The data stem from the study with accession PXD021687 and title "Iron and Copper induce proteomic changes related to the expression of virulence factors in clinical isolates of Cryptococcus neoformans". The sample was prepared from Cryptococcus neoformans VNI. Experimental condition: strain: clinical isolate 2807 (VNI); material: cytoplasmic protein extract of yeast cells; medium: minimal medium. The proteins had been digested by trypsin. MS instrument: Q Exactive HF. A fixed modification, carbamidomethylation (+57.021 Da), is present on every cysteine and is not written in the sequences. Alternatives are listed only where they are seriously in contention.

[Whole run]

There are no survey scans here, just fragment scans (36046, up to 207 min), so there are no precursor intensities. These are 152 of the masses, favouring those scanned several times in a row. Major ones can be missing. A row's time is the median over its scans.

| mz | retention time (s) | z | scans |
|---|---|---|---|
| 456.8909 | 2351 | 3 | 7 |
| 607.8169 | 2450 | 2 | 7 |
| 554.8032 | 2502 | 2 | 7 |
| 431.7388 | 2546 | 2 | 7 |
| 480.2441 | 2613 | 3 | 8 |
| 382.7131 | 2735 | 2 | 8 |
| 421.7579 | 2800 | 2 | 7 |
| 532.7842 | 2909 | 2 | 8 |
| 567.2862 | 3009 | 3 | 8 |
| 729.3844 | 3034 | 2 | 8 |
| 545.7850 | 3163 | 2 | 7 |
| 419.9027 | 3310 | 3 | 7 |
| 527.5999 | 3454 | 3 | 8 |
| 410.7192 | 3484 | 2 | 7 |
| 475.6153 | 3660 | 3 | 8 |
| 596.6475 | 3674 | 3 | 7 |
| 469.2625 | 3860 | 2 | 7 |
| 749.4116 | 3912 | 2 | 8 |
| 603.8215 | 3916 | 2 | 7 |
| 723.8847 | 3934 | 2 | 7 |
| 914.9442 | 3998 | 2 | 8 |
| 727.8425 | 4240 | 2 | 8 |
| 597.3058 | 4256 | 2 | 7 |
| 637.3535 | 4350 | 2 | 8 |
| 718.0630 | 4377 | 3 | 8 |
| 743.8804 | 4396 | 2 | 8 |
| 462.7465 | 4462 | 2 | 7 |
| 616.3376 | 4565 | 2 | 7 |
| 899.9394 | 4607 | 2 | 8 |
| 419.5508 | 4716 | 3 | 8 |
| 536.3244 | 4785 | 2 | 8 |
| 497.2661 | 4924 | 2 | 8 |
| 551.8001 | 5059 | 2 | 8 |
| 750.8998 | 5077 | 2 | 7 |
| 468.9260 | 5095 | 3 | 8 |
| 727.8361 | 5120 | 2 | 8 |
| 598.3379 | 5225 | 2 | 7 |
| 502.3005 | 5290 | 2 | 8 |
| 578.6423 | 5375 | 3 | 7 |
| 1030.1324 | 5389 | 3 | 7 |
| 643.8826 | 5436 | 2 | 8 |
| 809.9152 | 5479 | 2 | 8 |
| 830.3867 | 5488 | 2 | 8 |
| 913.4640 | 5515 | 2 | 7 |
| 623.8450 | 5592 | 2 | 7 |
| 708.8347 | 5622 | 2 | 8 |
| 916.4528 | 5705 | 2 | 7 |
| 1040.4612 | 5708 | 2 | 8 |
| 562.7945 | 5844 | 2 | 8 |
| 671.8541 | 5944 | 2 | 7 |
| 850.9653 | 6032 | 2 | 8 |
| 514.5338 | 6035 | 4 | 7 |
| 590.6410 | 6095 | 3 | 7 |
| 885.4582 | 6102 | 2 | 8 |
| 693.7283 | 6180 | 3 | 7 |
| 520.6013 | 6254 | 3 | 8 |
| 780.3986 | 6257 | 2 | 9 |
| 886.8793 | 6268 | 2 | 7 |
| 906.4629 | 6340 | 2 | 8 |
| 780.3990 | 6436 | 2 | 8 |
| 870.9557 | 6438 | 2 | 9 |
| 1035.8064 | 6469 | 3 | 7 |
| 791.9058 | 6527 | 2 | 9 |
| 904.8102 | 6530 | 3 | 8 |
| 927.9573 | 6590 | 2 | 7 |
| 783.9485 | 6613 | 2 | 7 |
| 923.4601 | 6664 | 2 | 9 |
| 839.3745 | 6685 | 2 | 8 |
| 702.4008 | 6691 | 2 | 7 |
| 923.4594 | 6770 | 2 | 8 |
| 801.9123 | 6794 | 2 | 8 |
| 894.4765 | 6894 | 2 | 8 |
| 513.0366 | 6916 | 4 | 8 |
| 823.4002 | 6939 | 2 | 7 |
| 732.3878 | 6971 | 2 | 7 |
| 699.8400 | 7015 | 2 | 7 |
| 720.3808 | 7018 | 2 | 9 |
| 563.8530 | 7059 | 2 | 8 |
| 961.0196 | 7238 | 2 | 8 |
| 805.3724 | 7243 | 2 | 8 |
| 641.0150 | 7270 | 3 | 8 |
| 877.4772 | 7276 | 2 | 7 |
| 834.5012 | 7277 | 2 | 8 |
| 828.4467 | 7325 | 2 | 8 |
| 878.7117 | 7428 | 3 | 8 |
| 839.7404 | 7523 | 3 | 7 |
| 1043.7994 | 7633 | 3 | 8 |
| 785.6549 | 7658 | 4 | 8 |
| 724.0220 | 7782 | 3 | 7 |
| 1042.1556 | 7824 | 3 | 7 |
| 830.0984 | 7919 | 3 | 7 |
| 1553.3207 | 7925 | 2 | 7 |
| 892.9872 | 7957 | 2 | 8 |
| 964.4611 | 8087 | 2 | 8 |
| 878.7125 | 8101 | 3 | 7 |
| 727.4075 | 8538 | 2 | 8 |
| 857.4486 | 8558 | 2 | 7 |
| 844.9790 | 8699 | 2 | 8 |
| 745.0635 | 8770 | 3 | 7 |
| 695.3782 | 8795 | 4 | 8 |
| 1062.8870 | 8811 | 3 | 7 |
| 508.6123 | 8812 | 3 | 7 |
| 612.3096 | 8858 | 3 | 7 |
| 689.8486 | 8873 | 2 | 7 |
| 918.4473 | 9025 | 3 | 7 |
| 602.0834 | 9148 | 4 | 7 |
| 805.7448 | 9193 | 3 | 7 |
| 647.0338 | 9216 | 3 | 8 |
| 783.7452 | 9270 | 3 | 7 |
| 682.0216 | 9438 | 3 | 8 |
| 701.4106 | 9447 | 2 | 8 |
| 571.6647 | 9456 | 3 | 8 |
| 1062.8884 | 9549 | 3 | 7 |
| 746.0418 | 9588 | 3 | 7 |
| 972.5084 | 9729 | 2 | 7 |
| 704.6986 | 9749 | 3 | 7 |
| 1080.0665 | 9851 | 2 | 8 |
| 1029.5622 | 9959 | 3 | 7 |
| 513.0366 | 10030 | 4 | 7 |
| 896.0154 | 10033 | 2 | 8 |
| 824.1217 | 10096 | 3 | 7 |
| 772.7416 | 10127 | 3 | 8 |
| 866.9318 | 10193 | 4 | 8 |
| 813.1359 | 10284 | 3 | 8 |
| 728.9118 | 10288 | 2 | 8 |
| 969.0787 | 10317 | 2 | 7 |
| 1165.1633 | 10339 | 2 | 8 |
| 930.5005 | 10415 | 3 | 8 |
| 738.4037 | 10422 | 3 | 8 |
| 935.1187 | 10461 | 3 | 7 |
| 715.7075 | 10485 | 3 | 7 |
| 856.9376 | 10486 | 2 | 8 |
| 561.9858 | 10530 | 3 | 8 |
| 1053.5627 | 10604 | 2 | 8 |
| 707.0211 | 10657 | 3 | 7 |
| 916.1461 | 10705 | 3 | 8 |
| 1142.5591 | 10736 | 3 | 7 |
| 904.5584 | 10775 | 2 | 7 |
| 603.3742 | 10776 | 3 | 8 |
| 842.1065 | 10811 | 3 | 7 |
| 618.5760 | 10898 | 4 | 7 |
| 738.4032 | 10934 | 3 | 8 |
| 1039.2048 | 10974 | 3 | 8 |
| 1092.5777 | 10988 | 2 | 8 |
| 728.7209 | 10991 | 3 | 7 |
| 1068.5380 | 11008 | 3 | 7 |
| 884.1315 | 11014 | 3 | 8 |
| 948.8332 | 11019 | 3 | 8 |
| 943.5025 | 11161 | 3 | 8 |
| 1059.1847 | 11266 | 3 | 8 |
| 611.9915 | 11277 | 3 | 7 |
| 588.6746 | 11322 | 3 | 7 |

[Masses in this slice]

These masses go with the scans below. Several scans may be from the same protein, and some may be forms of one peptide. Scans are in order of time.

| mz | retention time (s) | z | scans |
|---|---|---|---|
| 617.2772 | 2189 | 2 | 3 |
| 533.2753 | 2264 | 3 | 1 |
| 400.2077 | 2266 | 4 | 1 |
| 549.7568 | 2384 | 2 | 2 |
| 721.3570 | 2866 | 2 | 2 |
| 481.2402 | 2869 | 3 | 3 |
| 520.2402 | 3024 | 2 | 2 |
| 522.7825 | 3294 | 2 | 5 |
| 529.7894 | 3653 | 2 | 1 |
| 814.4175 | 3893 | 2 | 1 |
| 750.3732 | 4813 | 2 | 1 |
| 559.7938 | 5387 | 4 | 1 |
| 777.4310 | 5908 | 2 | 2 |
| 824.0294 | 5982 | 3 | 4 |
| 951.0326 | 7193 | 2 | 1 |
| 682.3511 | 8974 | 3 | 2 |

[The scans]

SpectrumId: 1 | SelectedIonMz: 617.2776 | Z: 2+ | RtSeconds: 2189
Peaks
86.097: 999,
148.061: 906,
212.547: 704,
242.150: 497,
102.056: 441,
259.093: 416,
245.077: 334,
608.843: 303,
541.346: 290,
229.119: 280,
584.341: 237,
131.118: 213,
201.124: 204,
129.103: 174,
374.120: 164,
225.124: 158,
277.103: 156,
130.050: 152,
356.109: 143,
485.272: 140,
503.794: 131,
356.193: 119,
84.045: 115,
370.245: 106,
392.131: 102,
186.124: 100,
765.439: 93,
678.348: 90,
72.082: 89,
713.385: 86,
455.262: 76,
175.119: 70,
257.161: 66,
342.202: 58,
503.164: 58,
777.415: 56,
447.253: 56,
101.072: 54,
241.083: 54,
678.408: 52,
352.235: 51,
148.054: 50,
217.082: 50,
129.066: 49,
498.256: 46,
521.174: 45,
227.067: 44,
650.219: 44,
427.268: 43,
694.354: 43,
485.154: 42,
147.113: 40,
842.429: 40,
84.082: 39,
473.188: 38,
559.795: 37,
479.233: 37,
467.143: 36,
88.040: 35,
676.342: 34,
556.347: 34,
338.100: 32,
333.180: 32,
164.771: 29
Plausible peptides:
1. AGKLDVEEDEE [0.99]
Fragment assignments: {"72.082": "immonium V", "84.045": "immonium E-H2O", "84.082": "immonium K-NH3", "86.097": "immonium L/I", "88.040": "immonium D", "101.072": "a2", "102.056": "immonium E", "129.066": "b2", "130.050": "y1-H2O", "148.061": "y1", "186.124": "internal GK", "217.082": "internal ED-CO", "227.067": "internal ED-H2O", "245.077": "internal ED", "257.161": "b3", "259.093": "y2-H2O", "277.103": "y2", "352.235": "b4-H2O", "370.245": "b4", "374.120": "y3-H2O", "392.131": "y3", "473.188": "internal DVEE", "479.233": "b9^2", "485.272": "b5", "503.164": "y4-H2O", "521.174": "y4", "556.347": "a6", "584.341": "b6", "650.219": "y5", "713.385": "b7", "842.429": "b8"}
Apparently also in the isolation window: EVIQSHPGLVR, 2+, precursor 617.85. Ions: y1 175.119, b2 229.119, b3 342.202, y5 541.346, y6 678.408, b6 694.354, y7 765.439

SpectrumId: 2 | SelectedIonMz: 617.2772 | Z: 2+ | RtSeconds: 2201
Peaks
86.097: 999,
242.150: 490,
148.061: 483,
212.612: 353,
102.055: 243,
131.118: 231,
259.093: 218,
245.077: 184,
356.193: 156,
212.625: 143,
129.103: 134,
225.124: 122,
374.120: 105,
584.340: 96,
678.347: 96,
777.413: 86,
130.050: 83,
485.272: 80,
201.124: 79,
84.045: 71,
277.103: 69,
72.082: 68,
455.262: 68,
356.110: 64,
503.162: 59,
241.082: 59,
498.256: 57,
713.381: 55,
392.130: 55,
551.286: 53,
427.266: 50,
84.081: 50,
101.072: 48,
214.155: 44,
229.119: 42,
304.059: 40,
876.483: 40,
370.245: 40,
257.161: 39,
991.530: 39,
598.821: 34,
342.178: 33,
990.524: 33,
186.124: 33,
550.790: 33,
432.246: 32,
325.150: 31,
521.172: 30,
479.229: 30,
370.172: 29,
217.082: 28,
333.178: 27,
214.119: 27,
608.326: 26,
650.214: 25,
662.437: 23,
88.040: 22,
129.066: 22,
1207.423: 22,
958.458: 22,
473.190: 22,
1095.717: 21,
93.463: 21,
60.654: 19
The same precursor as scan 1 and at about the same time. Shared peaks include scan 1's b6, b7, b9^2, y1, y2, y3, y4 and y5.
Plausible peptides:
1. AGKLDVEEDEE [0.99]
Fragment assignments: {"72.082": "immonium V", "84.045": "immonium E-H2O", "84.081": "immonium K-NH3", "86.097": "immonium L/I", "88.040": "immonium D", "101.072": "a2", "102.055": "immonium E", "129.066": "b2", "130.050": "y1-H2O", "148.061": "y1", "186.124": "internal GK", "201.124": "internal LD-CO", "217.082": "internal ED-CO", "229.119": "internal LD", "245.077": "internal ED", "257.161": "b3", "259.093": "y2-H2O", "277.103": "y2", "370.245": "b4", "374.120": "y3-H2O", "392.130": "y3", "473.190": "internal DVEE", "479.229": "b9^2", "485.272": "b5", "503.162": "y4-H2O", "521.172": "y4", "584.340": "b6", "650.214": "y5", "713.381": "b7"}

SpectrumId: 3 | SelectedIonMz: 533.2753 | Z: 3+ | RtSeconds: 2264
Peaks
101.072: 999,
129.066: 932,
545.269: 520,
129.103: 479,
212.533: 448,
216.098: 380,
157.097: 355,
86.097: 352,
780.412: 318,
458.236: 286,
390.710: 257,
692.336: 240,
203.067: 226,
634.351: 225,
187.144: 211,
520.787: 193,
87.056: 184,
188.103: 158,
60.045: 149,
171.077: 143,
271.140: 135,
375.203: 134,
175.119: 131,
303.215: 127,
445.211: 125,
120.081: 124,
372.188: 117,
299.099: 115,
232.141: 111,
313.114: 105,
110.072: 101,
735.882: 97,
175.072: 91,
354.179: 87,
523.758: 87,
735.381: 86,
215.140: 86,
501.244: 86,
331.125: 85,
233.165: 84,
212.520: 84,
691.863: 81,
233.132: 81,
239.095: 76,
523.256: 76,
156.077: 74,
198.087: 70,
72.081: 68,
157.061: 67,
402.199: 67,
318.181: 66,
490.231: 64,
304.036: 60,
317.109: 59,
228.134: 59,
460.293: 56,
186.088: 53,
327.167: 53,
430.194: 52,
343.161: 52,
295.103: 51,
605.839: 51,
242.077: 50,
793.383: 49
Plausible peptides:
1. GASDGGIFIPHNEKR [0.99]
Fragment assignments: {"60.045": "immonium S", "86.097": "immonium L/I", "87.056": "immonium N", "101.072": "a2", "110.072": "immonium H", "120.081": "immonium F", "129.066": "b2", "175.072": "internal SD-CO", "175.119": "y1", "188.103": "a3", "198.087": "b3-H2O", "203.067": "internal SD", "216.098": "b3", "228.134": "internal GGI", "303.215": "y2", "313.114": "b4-H2O", "317.109": "internal SDGG", "318.181": "internal GIF", "331.125": "b4", "343.161": "internal DGGI", "354.179": "internal NEK-H2O", "372.188": "internal NEK", "375.203": "internal GGIF", "390.710": "y6^2", "520.787": "y8^2", "605.839": "y10^2", "634.351": "y11^2", "691.863": "y12^2", "735.381": "y13^2", "735.882": "y13^2 M+1", "780.412": "y6"}

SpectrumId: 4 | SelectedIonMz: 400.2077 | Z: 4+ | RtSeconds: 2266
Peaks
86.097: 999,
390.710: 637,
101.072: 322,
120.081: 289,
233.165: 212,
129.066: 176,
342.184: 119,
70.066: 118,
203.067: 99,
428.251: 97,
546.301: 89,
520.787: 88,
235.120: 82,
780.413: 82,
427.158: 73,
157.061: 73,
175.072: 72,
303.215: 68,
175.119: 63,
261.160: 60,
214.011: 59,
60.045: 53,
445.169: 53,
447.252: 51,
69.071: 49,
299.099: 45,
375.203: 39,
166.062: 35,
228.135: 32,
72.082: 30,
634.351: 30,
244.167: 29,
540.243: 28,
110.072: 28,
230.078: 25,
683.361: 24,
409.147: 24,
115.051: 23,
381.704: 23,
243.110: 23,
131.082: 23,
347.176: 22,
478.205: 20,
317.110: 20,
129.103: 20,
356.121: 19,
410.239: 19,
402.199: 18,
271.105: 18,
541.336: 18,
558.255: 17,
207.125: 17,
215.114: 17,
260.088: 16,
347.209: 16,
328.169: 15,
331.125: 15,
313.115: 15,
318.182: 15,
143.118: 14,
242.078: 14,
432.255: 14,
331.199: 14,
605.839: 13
Same neutral mass as scan 3, in a different charge state and at about the same time. The peaks in common include scan 3's b4, y1, y2, y6, y6^2, y8^2, y10^2 and y11^2.
Plausible peptides:
1. GASDGGIFIPHNEKR [0.99]
Fragment assignments: {"60.045": "immonium S", "70.066": "immonium P", "86.097": "immonium L/I", "101.072": "a2", "110.072": "immonium H", "115.051": "internal GG", "120.081": "immonium F", "129.066": "b2", "175.072": "internal SD-CO", "175.119": "y1", "203.067": "internal SD", "207.125": "internal PH-CO", "228.135": "internal GGI", "230.078": "internal DGG", "233.165": "internal IF-CO", "235.120": "internal PH", "242.078": "internal SDG-H2O", "260.088": "internal SDG", "261.160": "internal IF", "303.215": "y2", "313.115": "b4-H2O", "317.110": "internal SDGG", "318.182": "internal GIF", "331.125": "b4", "342.184": "y5^2", "375.203": "internal GGIF", "381.704": "y6-H2O^2", "390.710": "y6^2", "427.158": "b6-H2O", "432.255": "y3", "445.169": "b6", "447.252": "y7^2", "478.205": "internal PHNE", "520.787": "y8^2", "540.243": "b7-H2O", "546.301": "y4", "558.255": "b7", "605.839": "y10^2", "634.351": "y11^2", "683.361": "y5", "780.413": "y6"}

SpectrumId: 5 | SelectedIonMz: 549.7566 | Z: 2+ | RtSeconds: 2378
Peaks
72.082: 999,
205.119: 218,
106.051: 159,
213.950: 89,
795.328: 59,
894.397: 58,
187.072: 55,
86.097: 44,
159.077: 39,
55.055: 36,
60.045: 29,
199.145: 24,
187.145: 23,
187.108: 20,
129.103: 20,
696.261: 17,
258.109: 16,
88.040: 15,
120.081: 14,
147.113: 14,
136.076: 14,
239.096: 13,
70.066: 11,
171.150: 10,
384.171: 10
Plausible peptides: not identified

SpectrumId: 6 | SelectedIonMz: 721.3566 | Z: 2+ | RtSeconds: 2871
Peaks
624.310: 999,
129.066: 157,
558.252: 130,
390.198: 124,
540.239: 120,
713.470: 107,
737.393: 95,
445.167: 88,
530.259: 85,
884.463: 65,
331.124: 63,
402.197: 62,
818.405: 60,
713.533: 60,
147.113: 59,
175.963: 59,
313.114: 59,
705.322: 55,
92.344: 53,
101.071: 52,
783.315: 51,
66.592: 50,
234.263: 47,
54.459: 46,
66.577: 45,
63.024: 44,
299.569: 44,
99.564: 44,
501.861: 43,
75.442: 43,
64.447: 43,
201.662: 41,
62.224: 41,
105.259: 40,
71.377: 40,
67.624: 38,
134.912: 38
Compared with scan 4, the neutral mass is about 156.10 Da lighter. Shared peaks include that scan's b2, b4, b6 and b7. Moved by the same mass: that scan's y2 to 147.113 (y1 here), y4 to 390.198 (y3 here), y6 to 624.310 (y5 here).
Plausible peptides:
1. GASDGGIFIPHNEK [0.99]
Fragment assignments: {"101.071": "a2", "129.066": "b2", "147.113": "y1", "313.114": "b4-H2O", "331.124": "b4", "390.198": "y3", "445.167": "b6", "530.259": "a7", "540.239": "b7-H2O", "558.252": "b7", "624.310": "y5", "705.322": "b8", "737.393": "y6", "818.405": "b9", "884.463": "y7"}

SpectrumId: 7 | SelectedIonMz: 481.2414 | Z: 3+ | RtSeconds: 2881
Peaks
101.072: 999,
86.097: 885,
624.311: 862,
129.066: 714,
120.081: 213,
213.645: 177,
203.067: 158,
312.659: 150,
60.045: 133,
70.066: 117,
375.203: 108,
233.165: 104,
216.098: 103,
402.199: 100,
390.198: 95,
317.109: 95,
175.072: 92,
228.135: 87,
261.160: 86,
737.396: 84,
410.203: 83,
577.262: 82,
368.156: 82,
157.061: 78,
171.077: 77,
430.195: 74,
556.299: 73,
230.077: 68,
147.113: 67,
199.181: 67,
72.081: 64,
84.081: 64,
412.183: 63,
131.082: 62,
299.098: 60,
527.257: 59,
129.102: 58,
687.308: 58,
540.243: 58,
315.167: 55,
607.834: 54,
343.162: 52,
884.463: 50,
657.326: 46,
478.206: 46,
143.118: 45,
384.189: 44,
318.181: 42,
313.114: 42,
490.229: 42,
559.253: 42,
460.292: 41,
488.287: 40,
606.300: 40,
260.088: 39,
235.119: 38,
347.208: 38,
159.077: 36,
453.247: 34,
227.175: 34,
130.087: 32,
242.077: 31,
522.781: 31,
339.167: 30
The same neutral mass as scan 6, at another charge and at about the same time. Shared peaks include that scan's b2, y1, y3, y5, y6 and y7.
Plausible peptides:
1. GASDGGIFIPHNEK [0.99]
Fragment assignments: {"60.045": "immonium S", "70.066": "immonium P", "84.081": "immonium K-NH3", "86.097": "immonium L/I", "101.072": "a2", "120.081": "immonium F", "129.066": "b2", "129.102": "y1-H2O", "130.087": "y1-NH3", "131.082": "internal AS-CO", "147.113": "y1", "159.077": "internal AS", "175.072": "internal SD-CO", "203.067": "internal SD", "216.098": "b3", "228.135": "internal GGI", "230.077": "internal DGG", "233.165": "internal IF-CO", "235.119": "internal PH", "242.077": "internal SDG-H2O", "260.088": "internal SDG", "261.160": "internal IF", "312.659": "y5^2", "313.114": "b4-H2O", "317.109": "internal SDGG", "318.181": "internal GIF", "343.162": "internal DGGI", "375.203": "internal GGIF", "390.198": "y3", "478.206": "internal PHNE", "527.257": "y4", "540.243": "b7-H2O", "556.299": "y10^2", "606.300": "y5-H2O", "624.311": "y5", "657.326": "y12^2", "687.308": "b8-H2O", "737.396": "y6", "884.463": "y7"}

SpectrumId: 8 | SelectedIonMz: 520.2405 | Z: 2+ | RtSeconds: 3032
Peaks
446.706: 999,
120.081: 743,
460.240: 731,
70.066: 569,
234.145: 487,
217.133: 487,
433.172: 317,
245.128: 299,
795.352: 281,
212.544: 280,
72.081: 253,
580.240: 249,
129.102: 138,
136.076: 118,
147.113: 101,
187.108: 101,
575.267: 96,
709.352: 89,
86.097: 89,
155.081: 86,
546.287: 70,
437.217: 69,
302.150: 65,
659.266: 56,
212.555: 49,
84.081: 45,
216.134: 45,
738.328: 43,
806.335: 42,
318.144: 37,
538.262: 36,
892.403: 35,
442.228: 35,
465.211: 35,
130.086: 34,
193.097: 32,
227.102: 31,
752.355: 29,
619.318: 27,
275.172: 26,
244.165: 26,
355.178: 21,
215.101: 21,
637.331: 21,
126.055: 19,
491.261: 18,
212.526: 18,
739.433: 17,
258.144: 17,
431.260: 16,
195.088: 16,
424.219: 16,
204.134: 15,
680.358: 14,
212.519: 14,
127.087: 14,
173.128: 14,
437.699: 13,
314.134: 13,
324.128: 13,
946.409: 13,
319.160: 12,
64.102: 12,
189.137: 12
Plausible peptides:
1. FPGYDPESK [0.99]
Fragment assignments: {"70.066": "immonium P", "84.081": "immonium K-NH3", "120.081": "immonium F", "127.087": "internal PG-CO", "129.102": "y1-H2O", "130.086": "y1-NH3", "136.076": "immonium Y", "147.113": "y1", "155.081": "internal PG", "216.134": "y2-H2O", "217.133": "a2", "227.102": "internal PE", "234.145": "y2", "245.128": "b2", "302.150": "b3", "314.134": "internal PES", "318.144": "internal PGY", "433.172": "internal PGYD", "437.699": "y8-H2O^2", "442.228": "y4-H2O", "446.706": "y8^2", "460.240": "y4", "465.211": "b4", "575.267": "y5", "580.240": "b5", "659.266": "internal PGYDPE", "738.328": "y6", "795.352": "y7", "806.335": "b7", "892.403": "y8"}
Apparently also in the isolation window: GHELTVDVYNGVQK, 3+, precursor 520.27. Ions: b2 195.088, y2 275.172, b3 324.128, y4 431.260, b4 437.217, b5 538.262, b6 637.331, b7 752.355

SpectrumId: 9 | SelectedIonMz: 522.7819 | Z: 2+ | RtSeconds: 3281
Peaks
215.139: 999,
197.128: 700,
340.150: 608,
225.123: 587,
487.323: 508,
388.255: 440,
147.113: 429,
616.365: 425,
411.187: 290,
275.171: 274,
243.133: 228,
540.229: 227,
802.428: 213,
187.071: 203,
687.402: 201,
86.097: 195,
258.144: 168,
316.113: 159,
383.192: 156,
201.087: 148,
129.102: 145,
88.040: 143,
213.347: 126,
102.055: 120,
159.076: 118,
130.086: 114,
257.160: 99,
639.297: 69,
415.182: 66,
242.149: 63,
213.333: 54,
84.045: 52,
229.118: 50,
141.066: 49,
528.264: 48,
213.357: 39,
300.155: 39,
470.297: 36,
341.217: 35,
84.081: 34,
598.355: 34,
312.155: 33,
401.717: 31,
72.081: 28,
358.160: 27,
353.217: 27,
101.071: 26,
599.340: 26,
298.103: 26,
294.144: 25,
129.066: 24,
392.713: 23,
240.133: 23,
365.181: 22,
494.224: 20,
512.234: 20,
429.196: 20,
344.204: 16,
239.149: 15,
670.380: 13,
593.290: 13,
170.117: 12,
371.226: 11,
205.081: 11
Plausible peptides:
1. ELDAEVLQK [0.99]
Fragment assignments: {"72.081": "immonium V", "84.045": "immonium E-H2O", "84.081": "immonium K-NH3", "86.097": "immonium L/I", "88.040": "immonium D", "101.071": "immonium Q", "102.055": "a1", "129.102": "y1-H2O", "130.086": "y1-NH3", "147.113": "y1", "159.076": "internal DA-CO", "187.071": "internal DA", "201.087": "internal AE", "215.139": "a2", "225.123": "b2-H2O", "229.118": "internal LD", "242.149": "internal LQ", "243.133": "b2", "257.160": "y2-H2O", "258.144": "y2-NH3", "275.171": "y2", "298.103": "internal DAE-H2O", "300.155": "internal LDA", "316.113": "internal DAE", "340.150": "b3-H2O", "341.217": "internal VLQ", "344.204": "y6^2", "358.160": "b3", "371.226": "y3-NH3", "388.255": "y3", "392.713": "y7-H2O^2", "401.717": "y7^2", "411.187": "b4-H2O", "415.182": "internal DAEV", "429.196": "b4", "470.297": "y4-NH3", "487.323": "y4", "540.229": "b5-H2O", "598.355": "y5-H2O", "599.340": "y5-NH3", "616.365": "y5", "639.297": "b6-H2O", "670.380": "y6-NH3", "687.402": "y6", "802.428": "y7"}

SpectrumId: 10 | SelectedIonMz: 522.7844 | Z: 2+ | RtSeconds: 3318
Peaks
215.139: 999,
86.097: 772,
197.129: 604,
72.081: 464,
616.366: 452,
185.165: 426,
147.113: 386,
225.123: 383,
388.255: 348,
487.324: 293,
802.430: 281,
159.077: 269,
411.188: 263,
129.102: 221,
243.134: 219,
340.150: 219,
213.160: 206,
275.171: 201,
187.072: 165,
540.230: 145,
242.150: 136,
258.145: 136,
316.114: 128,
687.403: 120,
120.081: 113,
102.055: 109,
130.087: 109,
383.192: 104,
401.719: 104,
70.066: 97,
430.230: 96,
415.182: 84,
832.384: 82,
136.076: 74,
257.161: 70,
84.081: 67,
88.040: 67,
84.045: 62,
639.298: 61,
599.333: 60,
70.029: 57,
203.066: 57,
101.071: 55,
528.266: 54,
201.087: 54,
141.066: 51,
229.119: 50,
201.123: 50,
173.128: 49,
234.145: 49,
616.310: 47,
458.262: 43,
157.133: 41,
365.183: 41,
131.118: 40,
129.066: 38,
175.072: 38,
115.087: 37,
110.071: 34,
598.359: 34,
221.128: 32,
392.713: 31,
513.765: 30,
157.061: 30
Same precursor as scan 9. Shared peaks include that scan's y1, y2, y3, y4, y5, y6, y7 and y7^2.
Plausible peptides:
1. ELDAEVLQK [0.99]
Fragment assignments: {"72.081": "immonium V", "84.045": "immonium E-H2O", "84.081": "immonium K-NH3", "86.097": "immonium L/I", "88.040": "immonium D", "101.071": "immonium Q", "102.055": "a1", "129.102": "y1-H2O", "130.087": "y1-NH3", "147.113": "y1", "159.077": "internal DA-CO", "185.165": "internal VL-CO", "187.072": "internal DA", "201.087": "internal AE", "201.123": "internal LD-CO", "213.160": "internal VL", "215.139": "a2", "225.123": "b2-H2O", "229.119": "internal LD", "242.150": "internal LQ", "243.134": "b2", "257.161": "y2-H2O", "258.145": "y2-NH3", "275.171": "y2", "316.114": "internal DAE", "340.150": "b3-H2O", "388.255": "y3", "392.713": "y7-H2O^2", "401.719": "y7^2", "411.188": "b4-H2O", "415.182": "internal DAEV", "458.262": "y8^2", "487.324": "y4", "540.230": "b5-H2O", "598.359": "y5-H2O", "616.366": "y5", "639.298": "b6-H2O", "687.403": "y6", "802.430": "y7"}

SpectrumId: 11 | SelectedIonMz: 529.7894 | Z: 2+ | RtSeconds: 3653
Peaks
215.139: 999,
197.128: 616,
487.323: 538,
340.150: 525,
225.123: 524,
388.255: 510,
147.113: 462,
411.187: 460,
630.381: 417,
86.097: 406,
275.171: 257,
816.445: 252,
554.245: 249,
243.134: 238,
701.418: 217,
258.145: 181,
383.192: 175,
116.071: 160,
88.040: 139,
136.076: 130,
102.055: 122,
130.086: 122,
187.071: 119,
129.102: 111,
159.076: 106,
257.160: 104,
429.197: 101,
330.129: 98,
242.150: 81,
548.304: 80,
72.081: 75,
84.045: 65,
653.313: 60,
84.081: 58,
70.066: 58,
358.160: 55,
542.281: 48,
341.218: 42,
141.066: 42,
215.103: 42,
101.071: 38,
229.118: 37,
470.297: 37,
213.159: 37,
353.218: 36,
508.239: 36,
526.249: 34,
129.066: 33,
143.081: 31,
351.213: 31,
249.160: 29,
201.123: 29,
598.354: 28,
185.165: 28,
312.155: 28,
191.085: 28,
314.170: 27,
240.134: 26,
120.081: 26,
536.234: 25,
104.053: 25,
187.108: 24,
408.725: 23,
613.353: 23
Against scan 10, this peptide measures about 14.01 Da heavier. Shared peaks include that scan's b2, y1, y2, y3 and y4. Moved by the same mass, divided by the ion's charge: that scan's y5 to 630.381, y6 to 701.418, y7 to 816.445, y7^2 to 408.725.
Plausible peptides:
1. ELDAE(me)VLQK [0.90]
Fragment assignments: {"72.081": "immonium V", "84.045": "immonium E-H2O", "84.081": "immonium K-NH3", "86.097": "immonium L/I", "88.040": "immonium D", "101.071": "immonium Q", "102.055": "a1", "129.102": "y1-H2O", "130.086": "y1-NH3", "147.113": "y1", "159.076": "internal DA-CO", "185.165": "internal VL-CO", "187.071": "internal DA", "187.108": "internal AE(me)-CO", "201.123": "internal LD-CO", "213.159": "internal VL", "215.103": "internal AE(me)", "215.139": "a2", "225.123": "b2-H2O", "229.118": "internal LD", "242.150": "internal LQ", "243.134": "b2", "257.160": "y2-H2O", "258.145": "y2-NH3", "275.171": "y2", "314.170": "internal AE(me)V", "330.129": "internal DAE(me)", "340.150": "b3-H2O", "341.218": "internal VLQ", "351.213": "y6^2", "358.160": "b3", "388.255": "y3", "408.725": "y7^2", "411.187": "b4-H2O", "429.197": "b4", "470.297": "y4-NH3", "487.323": "y4", "554.245": "b5-H2O", "613.353": "y5-NH3", "630.381": "y5", "653.313": "b6-H2O", "701.418": "y6", "816.445": "y7"}

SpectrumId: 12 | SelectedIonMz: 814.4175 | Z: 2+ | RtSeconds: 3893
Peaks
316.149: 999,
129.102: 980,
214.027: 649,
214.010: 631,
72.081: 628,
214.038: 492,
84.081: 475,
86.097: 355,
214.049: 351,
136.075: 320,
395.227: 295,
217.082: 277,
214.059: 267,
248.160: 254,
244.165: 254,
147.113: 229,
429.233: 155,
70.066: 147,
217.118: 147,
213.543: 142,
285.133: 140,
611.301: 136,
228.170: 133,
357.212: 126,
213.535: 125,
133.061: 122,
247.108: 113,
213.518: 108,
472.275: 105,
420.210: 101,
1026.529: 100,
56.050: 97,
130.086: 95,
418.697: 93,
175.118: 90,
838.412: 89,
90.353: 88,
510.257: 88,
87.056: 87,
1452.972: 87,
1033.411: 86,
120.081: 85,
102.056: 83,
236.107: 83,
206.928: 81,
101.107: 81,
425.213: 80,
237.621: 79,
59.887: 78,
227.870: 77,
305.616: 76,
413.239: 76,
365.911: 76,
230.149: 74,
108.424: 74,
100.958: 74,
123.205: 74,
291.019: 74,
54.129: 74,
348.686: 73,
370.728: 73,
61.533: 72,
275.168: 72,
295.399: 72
Plausible peptides:
1. KVETGNAAFVTDFTK [0.99]
Fragment assignments: {"72.081": "immonium V", "84.081": "immonium K-NH3", "87.056": "immonium N", "101.107": "a1", "102.056": "immonium E", "120.081": "immonium F", "129.102": "y1-H2O", "130.086": "y1-NH3", "147.113": "y1", "228.170": "b2", "230.149": "y2-H2O", "248.160": "y2", "357.212": "b3", "395.227": "y3", "510.257": "y4", "611.301": "y5"}

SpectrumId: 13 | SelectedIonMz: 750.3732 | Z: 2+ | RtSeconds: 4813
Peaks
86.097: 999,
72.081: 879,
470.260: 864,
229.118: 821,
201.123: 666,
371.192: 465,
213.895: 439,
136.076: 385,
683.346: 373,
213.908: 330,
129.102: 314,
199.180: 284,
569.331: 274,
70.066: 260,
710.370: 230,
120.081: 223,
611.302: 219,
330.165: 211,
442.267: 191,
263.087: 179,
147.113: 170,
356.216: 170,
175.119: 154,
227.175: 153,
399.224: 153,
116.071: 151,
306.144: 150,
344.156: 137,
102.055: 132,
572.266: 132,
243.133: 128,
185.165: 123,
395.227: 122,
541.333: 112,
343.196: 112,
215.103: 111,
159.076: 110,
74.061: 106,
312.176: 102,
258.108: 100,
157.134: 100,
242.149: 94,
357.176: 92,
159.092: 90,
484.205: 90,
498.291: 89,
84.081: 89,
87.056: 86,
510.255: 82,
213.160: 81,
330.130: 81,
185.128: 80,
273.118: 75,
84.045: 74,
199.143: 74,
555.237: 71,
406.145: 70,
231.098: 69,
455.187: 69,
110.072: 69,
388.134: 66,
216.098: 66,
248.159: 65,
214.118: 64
Against scan 12, the neutral mass is about 128.09 Da lighter. Shared peaks include that scan's y1, y2, y3, y4 and y5. Shifted by that mass: that scan's b3 to 229.118 (b2 here).
Plausible peptides:
1. VETGNAAFVTDFTK [0.99]
Fragment assignments: {"72.081": "immonium V", "74.061": "immonium T", "84.045": "immonium E-H2O", "84.081": "immonium K-NH3", "87.056": "immonium N", "102.055": "immonium E", "120.081": "immonium F", "129.102": "y1-H2O", "147.113": "y1", "201.123": "a2", "229.118": "b2", "248.159": "y2", "273.118": "internal TGN", "330.165": "b3", "344.156": "internal TGNA", "395.227": "y3", "484.205": "b5-NH3", "510.255": "y4", "555.237": "b6-NH3", "572.266": "b6", "611.302": "y5", "710.370": "y6"}

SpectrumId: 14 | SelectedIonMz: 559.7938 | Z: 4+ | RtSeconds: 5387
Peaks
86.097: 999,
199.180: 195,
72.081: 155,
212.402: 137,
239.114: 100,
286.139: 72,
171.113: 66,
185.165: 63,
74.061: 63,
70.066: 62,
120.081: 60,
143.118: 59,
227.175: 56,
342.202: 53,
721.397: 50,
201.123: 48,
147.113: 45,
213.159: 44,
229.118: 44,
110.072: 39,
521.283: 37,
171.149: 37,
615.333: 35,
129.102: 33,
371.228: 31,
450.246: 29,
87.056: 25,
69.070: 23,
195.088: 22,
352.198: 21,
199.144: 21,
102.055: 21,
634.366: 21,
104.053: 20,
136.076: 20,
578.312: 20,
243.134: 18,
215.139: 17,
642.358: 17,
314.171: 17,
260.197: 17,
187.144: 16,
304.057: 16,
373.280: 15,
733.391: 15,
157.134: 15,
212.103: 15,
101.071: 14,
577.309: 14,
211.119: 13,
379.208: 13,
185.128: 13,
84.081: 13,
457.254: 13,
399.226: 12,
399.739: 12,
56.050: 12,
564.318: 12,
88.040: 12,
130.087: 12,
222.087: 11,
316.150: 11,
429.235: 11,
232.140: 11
Plausible peptides: unassigned

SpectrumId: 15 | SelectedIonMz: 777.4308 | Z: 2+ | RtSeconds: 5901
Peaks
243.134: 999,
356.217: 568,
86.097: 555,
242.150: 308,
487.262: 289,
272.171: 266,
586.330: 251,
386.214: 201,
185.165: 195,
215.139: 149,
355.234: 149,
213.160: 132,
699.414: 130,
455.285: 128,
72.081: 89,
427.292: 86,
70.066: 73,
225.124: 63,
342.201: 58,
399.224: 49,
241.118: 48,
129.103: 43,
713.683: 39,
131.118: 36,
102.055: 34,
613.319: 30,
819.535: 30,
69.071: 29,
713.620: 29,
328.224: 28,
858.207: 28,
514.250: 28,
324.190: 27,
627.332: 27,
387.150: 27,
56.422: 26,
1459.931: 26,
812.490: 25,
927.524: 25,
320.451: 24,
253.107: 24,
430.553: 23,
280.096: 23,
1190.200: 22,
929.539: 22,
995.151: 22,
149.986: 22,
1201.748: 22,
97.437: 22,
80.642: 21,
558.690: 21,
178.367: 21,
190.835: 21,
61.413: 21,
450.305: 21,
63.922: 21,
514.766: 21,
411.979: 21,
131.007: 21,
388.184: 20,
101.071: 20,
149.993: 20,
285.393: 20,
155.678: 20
Plausible peptides: no reliable match
Some peaks fit a peptide that may have been co-isolated: IQIVGDDLLVTNPR, 2+, precursor 776.94. Ions: b2 242.150, y2 272.171, b3 355.234, y3 386.214, y4 487.262, y5 586.330, y6 699.414, y8 927.524

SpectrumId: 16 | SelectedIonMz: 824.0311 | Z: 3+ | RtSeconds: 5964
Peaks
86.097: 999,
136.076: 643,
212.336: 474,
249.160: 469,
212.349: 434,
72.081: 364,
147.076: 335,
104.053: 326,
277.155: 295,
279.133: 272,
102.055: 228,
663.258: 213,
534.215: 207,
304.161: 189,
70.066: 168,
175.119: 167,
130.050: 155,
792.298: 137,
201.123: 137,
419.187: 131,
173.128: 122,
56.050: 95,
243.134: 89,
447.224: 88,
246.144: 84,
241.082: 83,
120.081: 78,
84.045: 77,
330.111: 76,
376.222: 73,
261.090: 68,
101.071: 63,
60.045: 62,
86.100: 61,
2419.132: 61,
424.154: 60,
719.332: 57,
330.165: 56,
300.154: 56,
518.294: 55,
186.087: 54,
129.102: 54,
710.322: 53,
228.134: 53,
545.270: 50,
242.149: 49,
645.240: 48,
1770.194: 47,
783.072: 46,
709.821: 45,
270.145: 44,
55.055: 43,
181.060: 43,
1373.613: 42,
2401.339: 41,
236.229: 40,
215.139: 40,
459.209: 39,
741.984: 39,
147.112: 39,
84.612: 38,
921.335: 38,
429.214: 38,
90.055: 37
Plausible peptides:
1. YIVGGHVAEYMESLEEEDDER [0.99]
Fragment assignments: {"60.045": "immonium S", "72.081": "immonium V", "84.045": "immonium E-H2O", "86.097": "immonium L/I", "102.055": "immonium E", "104.053": "immonium M", "136.076": "immonium Y", "173.128": "internal SL-CO", "175.119": "y1", "201.123": "internal SL", "215.139": "internal LE-CO", "243.134": "internal LE", "249.160": "a2", "261.090": "internal ME", "277.155": "b2", "300.154": "internal VAE", "304.161": "y2", "330.165": "internal ESL", "376.222": "b3", "419.187": "y3", "424.154": "internal EYM", "459.209": "internal ESLE", "534.215": "y4", "545.270": "b10^2", "645.240": "y5-H2O", "663.258": "y5", "709.821": "b13-H2O^2", "710.322": "b13-H2O^2 M+1", "792.298": "y6", "921.335": "y7"}

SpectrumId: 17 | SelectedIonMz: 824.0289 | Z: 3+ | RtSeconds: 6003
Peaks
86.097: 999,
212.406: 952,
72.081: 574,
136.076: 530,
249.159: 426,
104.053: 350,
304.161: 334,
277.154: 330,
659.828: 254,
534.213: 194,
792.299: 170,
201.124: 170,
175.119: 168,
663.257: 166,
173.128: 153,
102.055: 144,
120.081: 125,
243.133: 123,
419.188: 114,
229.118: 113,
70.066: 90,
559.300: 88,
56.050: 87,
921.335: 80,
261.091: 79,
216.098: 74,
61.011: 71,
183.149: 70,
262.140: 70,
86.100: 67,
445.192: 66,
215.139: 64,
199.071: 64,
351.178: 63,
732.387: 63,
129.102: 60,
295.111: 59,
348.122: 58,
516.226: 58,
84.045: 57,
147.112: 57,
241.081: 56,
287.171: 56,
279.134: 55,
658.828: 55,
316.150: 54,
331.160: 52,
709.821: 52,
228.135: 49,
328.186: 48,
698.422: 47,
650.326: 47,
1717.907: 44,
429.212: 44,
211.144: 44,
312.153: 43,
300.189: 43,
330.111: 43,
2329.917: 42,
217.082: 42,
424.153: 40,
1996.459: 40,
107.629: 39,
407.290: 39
The same precursor as scan 16. Shared peaks include scan 16's b2, y1, y2, y3, y4, y5, y6 and y7.
Plausible peptides:
1. YIVGGHVAEYMESLEEEDDER [0.90]
Fragment assignments: {"72.081": "immonium V", "84.045": "immonium E-H2O", "86.097": "immonium L/I", "102.055": "immonium E", "104.053": "immonium M", "136.076": "immonium Y", "173.128": "internal SL-CO", "175.119": "y1", "199.071": "internal ES-H2O", "201.124": "internal SL", "215.139": "internal LE-CO", "217.082": "internal ES", "243.133": "internal LE", "249.159": "a2", "261.091": "internal ME", "277.154": "b2", "295.111": "internal YM", "304.161": "y2", "330.111": "internal MES-H2O", "348.122": "internal MES", "351.178": "internal VGGH", "419.188": "y3", "424.153": "internal EYM", "534.213": "y4", "663.257": "y5", "709.821": "b13-H2O^2", "792.299": "y6", "921.335": "y7"}

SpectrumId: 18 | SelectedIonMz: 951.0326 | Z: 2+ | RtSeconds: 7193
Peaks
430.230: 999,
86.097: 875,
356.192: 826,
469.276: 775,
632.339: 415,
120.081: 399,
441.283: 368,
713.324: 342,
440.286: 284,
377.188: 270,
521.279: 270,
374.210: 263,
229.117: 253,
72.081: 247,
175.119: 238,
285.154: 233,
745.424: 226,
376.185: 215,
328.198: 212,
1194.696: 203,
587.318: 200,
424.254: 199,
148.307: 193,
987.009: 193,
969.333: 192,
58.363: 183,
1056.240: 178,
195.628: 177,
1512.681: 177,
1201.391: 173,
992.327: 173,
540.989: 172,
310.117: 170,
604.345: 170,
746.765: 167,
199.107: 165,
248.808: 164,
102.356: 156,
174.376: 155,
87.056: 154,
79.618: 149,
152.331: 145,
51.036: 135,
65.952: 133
Plausible peptides:
1. GLNALYILSPQLSEVQR [0.90]
Fragment assignments: {"72.081": "immonium V", "86.097": "immonium L/I", "87.056": "immonium N", "175.119": "y1", "285.154": "b3", "328.198": "a4", "356.192": "b4", "441.283": "a5", "469.276": "b5", "604.345": "a6", "632.339": "b6", "745.424": "b7"}

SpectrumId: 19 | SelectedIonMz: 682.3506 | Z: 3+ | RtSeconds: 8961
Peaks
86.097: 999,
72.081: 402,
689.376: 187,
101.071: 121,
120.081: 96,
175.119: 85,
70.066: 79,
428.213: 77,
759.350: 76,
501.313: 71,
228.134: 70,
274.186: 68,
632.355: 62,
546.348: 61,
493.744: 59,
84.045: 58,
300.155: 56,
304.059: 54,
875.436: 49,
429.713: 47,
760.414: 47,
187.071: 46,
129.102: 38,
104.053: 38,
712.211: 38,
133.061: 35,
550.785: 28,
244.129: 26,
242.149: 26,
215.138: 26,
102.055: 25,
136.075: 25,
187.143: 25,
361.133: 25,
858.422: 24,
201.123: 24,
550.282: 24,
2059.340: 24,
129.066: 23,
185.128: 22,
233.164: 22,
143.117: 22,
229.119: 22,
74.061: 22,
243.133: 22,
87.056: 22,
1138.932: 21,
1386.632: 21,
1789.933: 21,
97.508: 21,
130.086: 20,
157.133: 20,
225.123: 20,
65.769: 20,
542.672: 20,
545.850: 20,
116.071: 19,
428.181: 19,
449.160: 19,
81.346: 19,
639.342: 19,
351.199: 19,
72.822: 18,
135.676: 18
Plausible peptides: unassigned

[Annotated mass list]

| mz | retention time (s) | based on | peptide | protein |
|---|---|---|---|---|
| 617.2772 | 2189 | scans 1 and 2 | AGKLDVEEDEE | Large subunit ribosomal protein L5e (J9VMD3) |
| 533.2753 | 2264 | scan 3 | GASDGGIFIPHNEKR | Large subunit ribosomal protein L5e (J9VMD3) |
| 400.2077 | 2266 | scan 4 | GASDGGIFIPHNEKR | Large subunit ribosomal protein L5e (J9VMD3) |
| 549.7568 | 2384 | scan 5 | no label | - |
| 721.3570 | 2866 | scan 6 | GASDGGIFIPHNEK | Large subunit ribosomal protein L5e (J9VMD3) |
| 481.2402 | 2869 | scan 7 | GASDGGIFIPHNEK | Large subunit ribosomal protein L5e (J9VMD3) |
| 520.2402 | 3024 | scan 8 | FPGYDPESK | Large subunit ribosomal protein L5e (J9VMD3) |
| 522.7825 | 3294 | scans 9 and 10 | ELDAEVLQK | Large subunit ribosomal protein L5e (J9VMD3) |
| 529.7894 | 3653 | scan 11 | ELDAE(me)VLQK | Large subunit ribosomal protein L5e (J9VMD3) |
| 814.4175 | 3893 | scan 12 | KVETGNAAFVTDFTK | Dolichyl-diphosphooligosaccharide--protein glycosyltransferase subunit WBP1 (J9VVQ6) |
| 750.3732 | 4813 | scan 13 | VETGNAAFVTDFTK | Dolichyl-diphosphooligosaccharide--protein glycosyltransferase subunit WBP1 (J9VVQ6) |
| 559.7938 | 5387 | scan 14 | no label | - |
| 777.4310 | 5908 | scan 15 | no label | - |
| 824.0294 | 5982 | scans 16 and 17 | YIVGGHVAEYMESLEEEDDER | Large subunit ribosomal protein L5e (J9VMD3) |
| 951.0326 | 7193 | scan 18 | GLNALYILSPQLSEVQR | Dolichyl-diphosphooligosaccharide--protein glycosyltransferase subunit WBP1 (J9VVQ6) |
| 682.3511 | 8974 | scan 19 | no label | - |

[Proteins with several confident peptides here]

- Scans 1, 2, 3, 4, 6, 7, 8, 9, 10, 11, 16 and 17: 6 peptides of Large subunit ribosomal protein L5e (CNAG_02928, J9VMD3). These scans cover residues 166-219 and 294-304 of its 304 residues.
- Scans 12, 13 and 18: 3 peptides of Dolichyl-diphosphooligosaccharide--protein glycosyltransferase subunit WBP1 (CNAG_04743, J9VVQ6). These scans cover residues 104-120 and 276-290 of its 468 residues.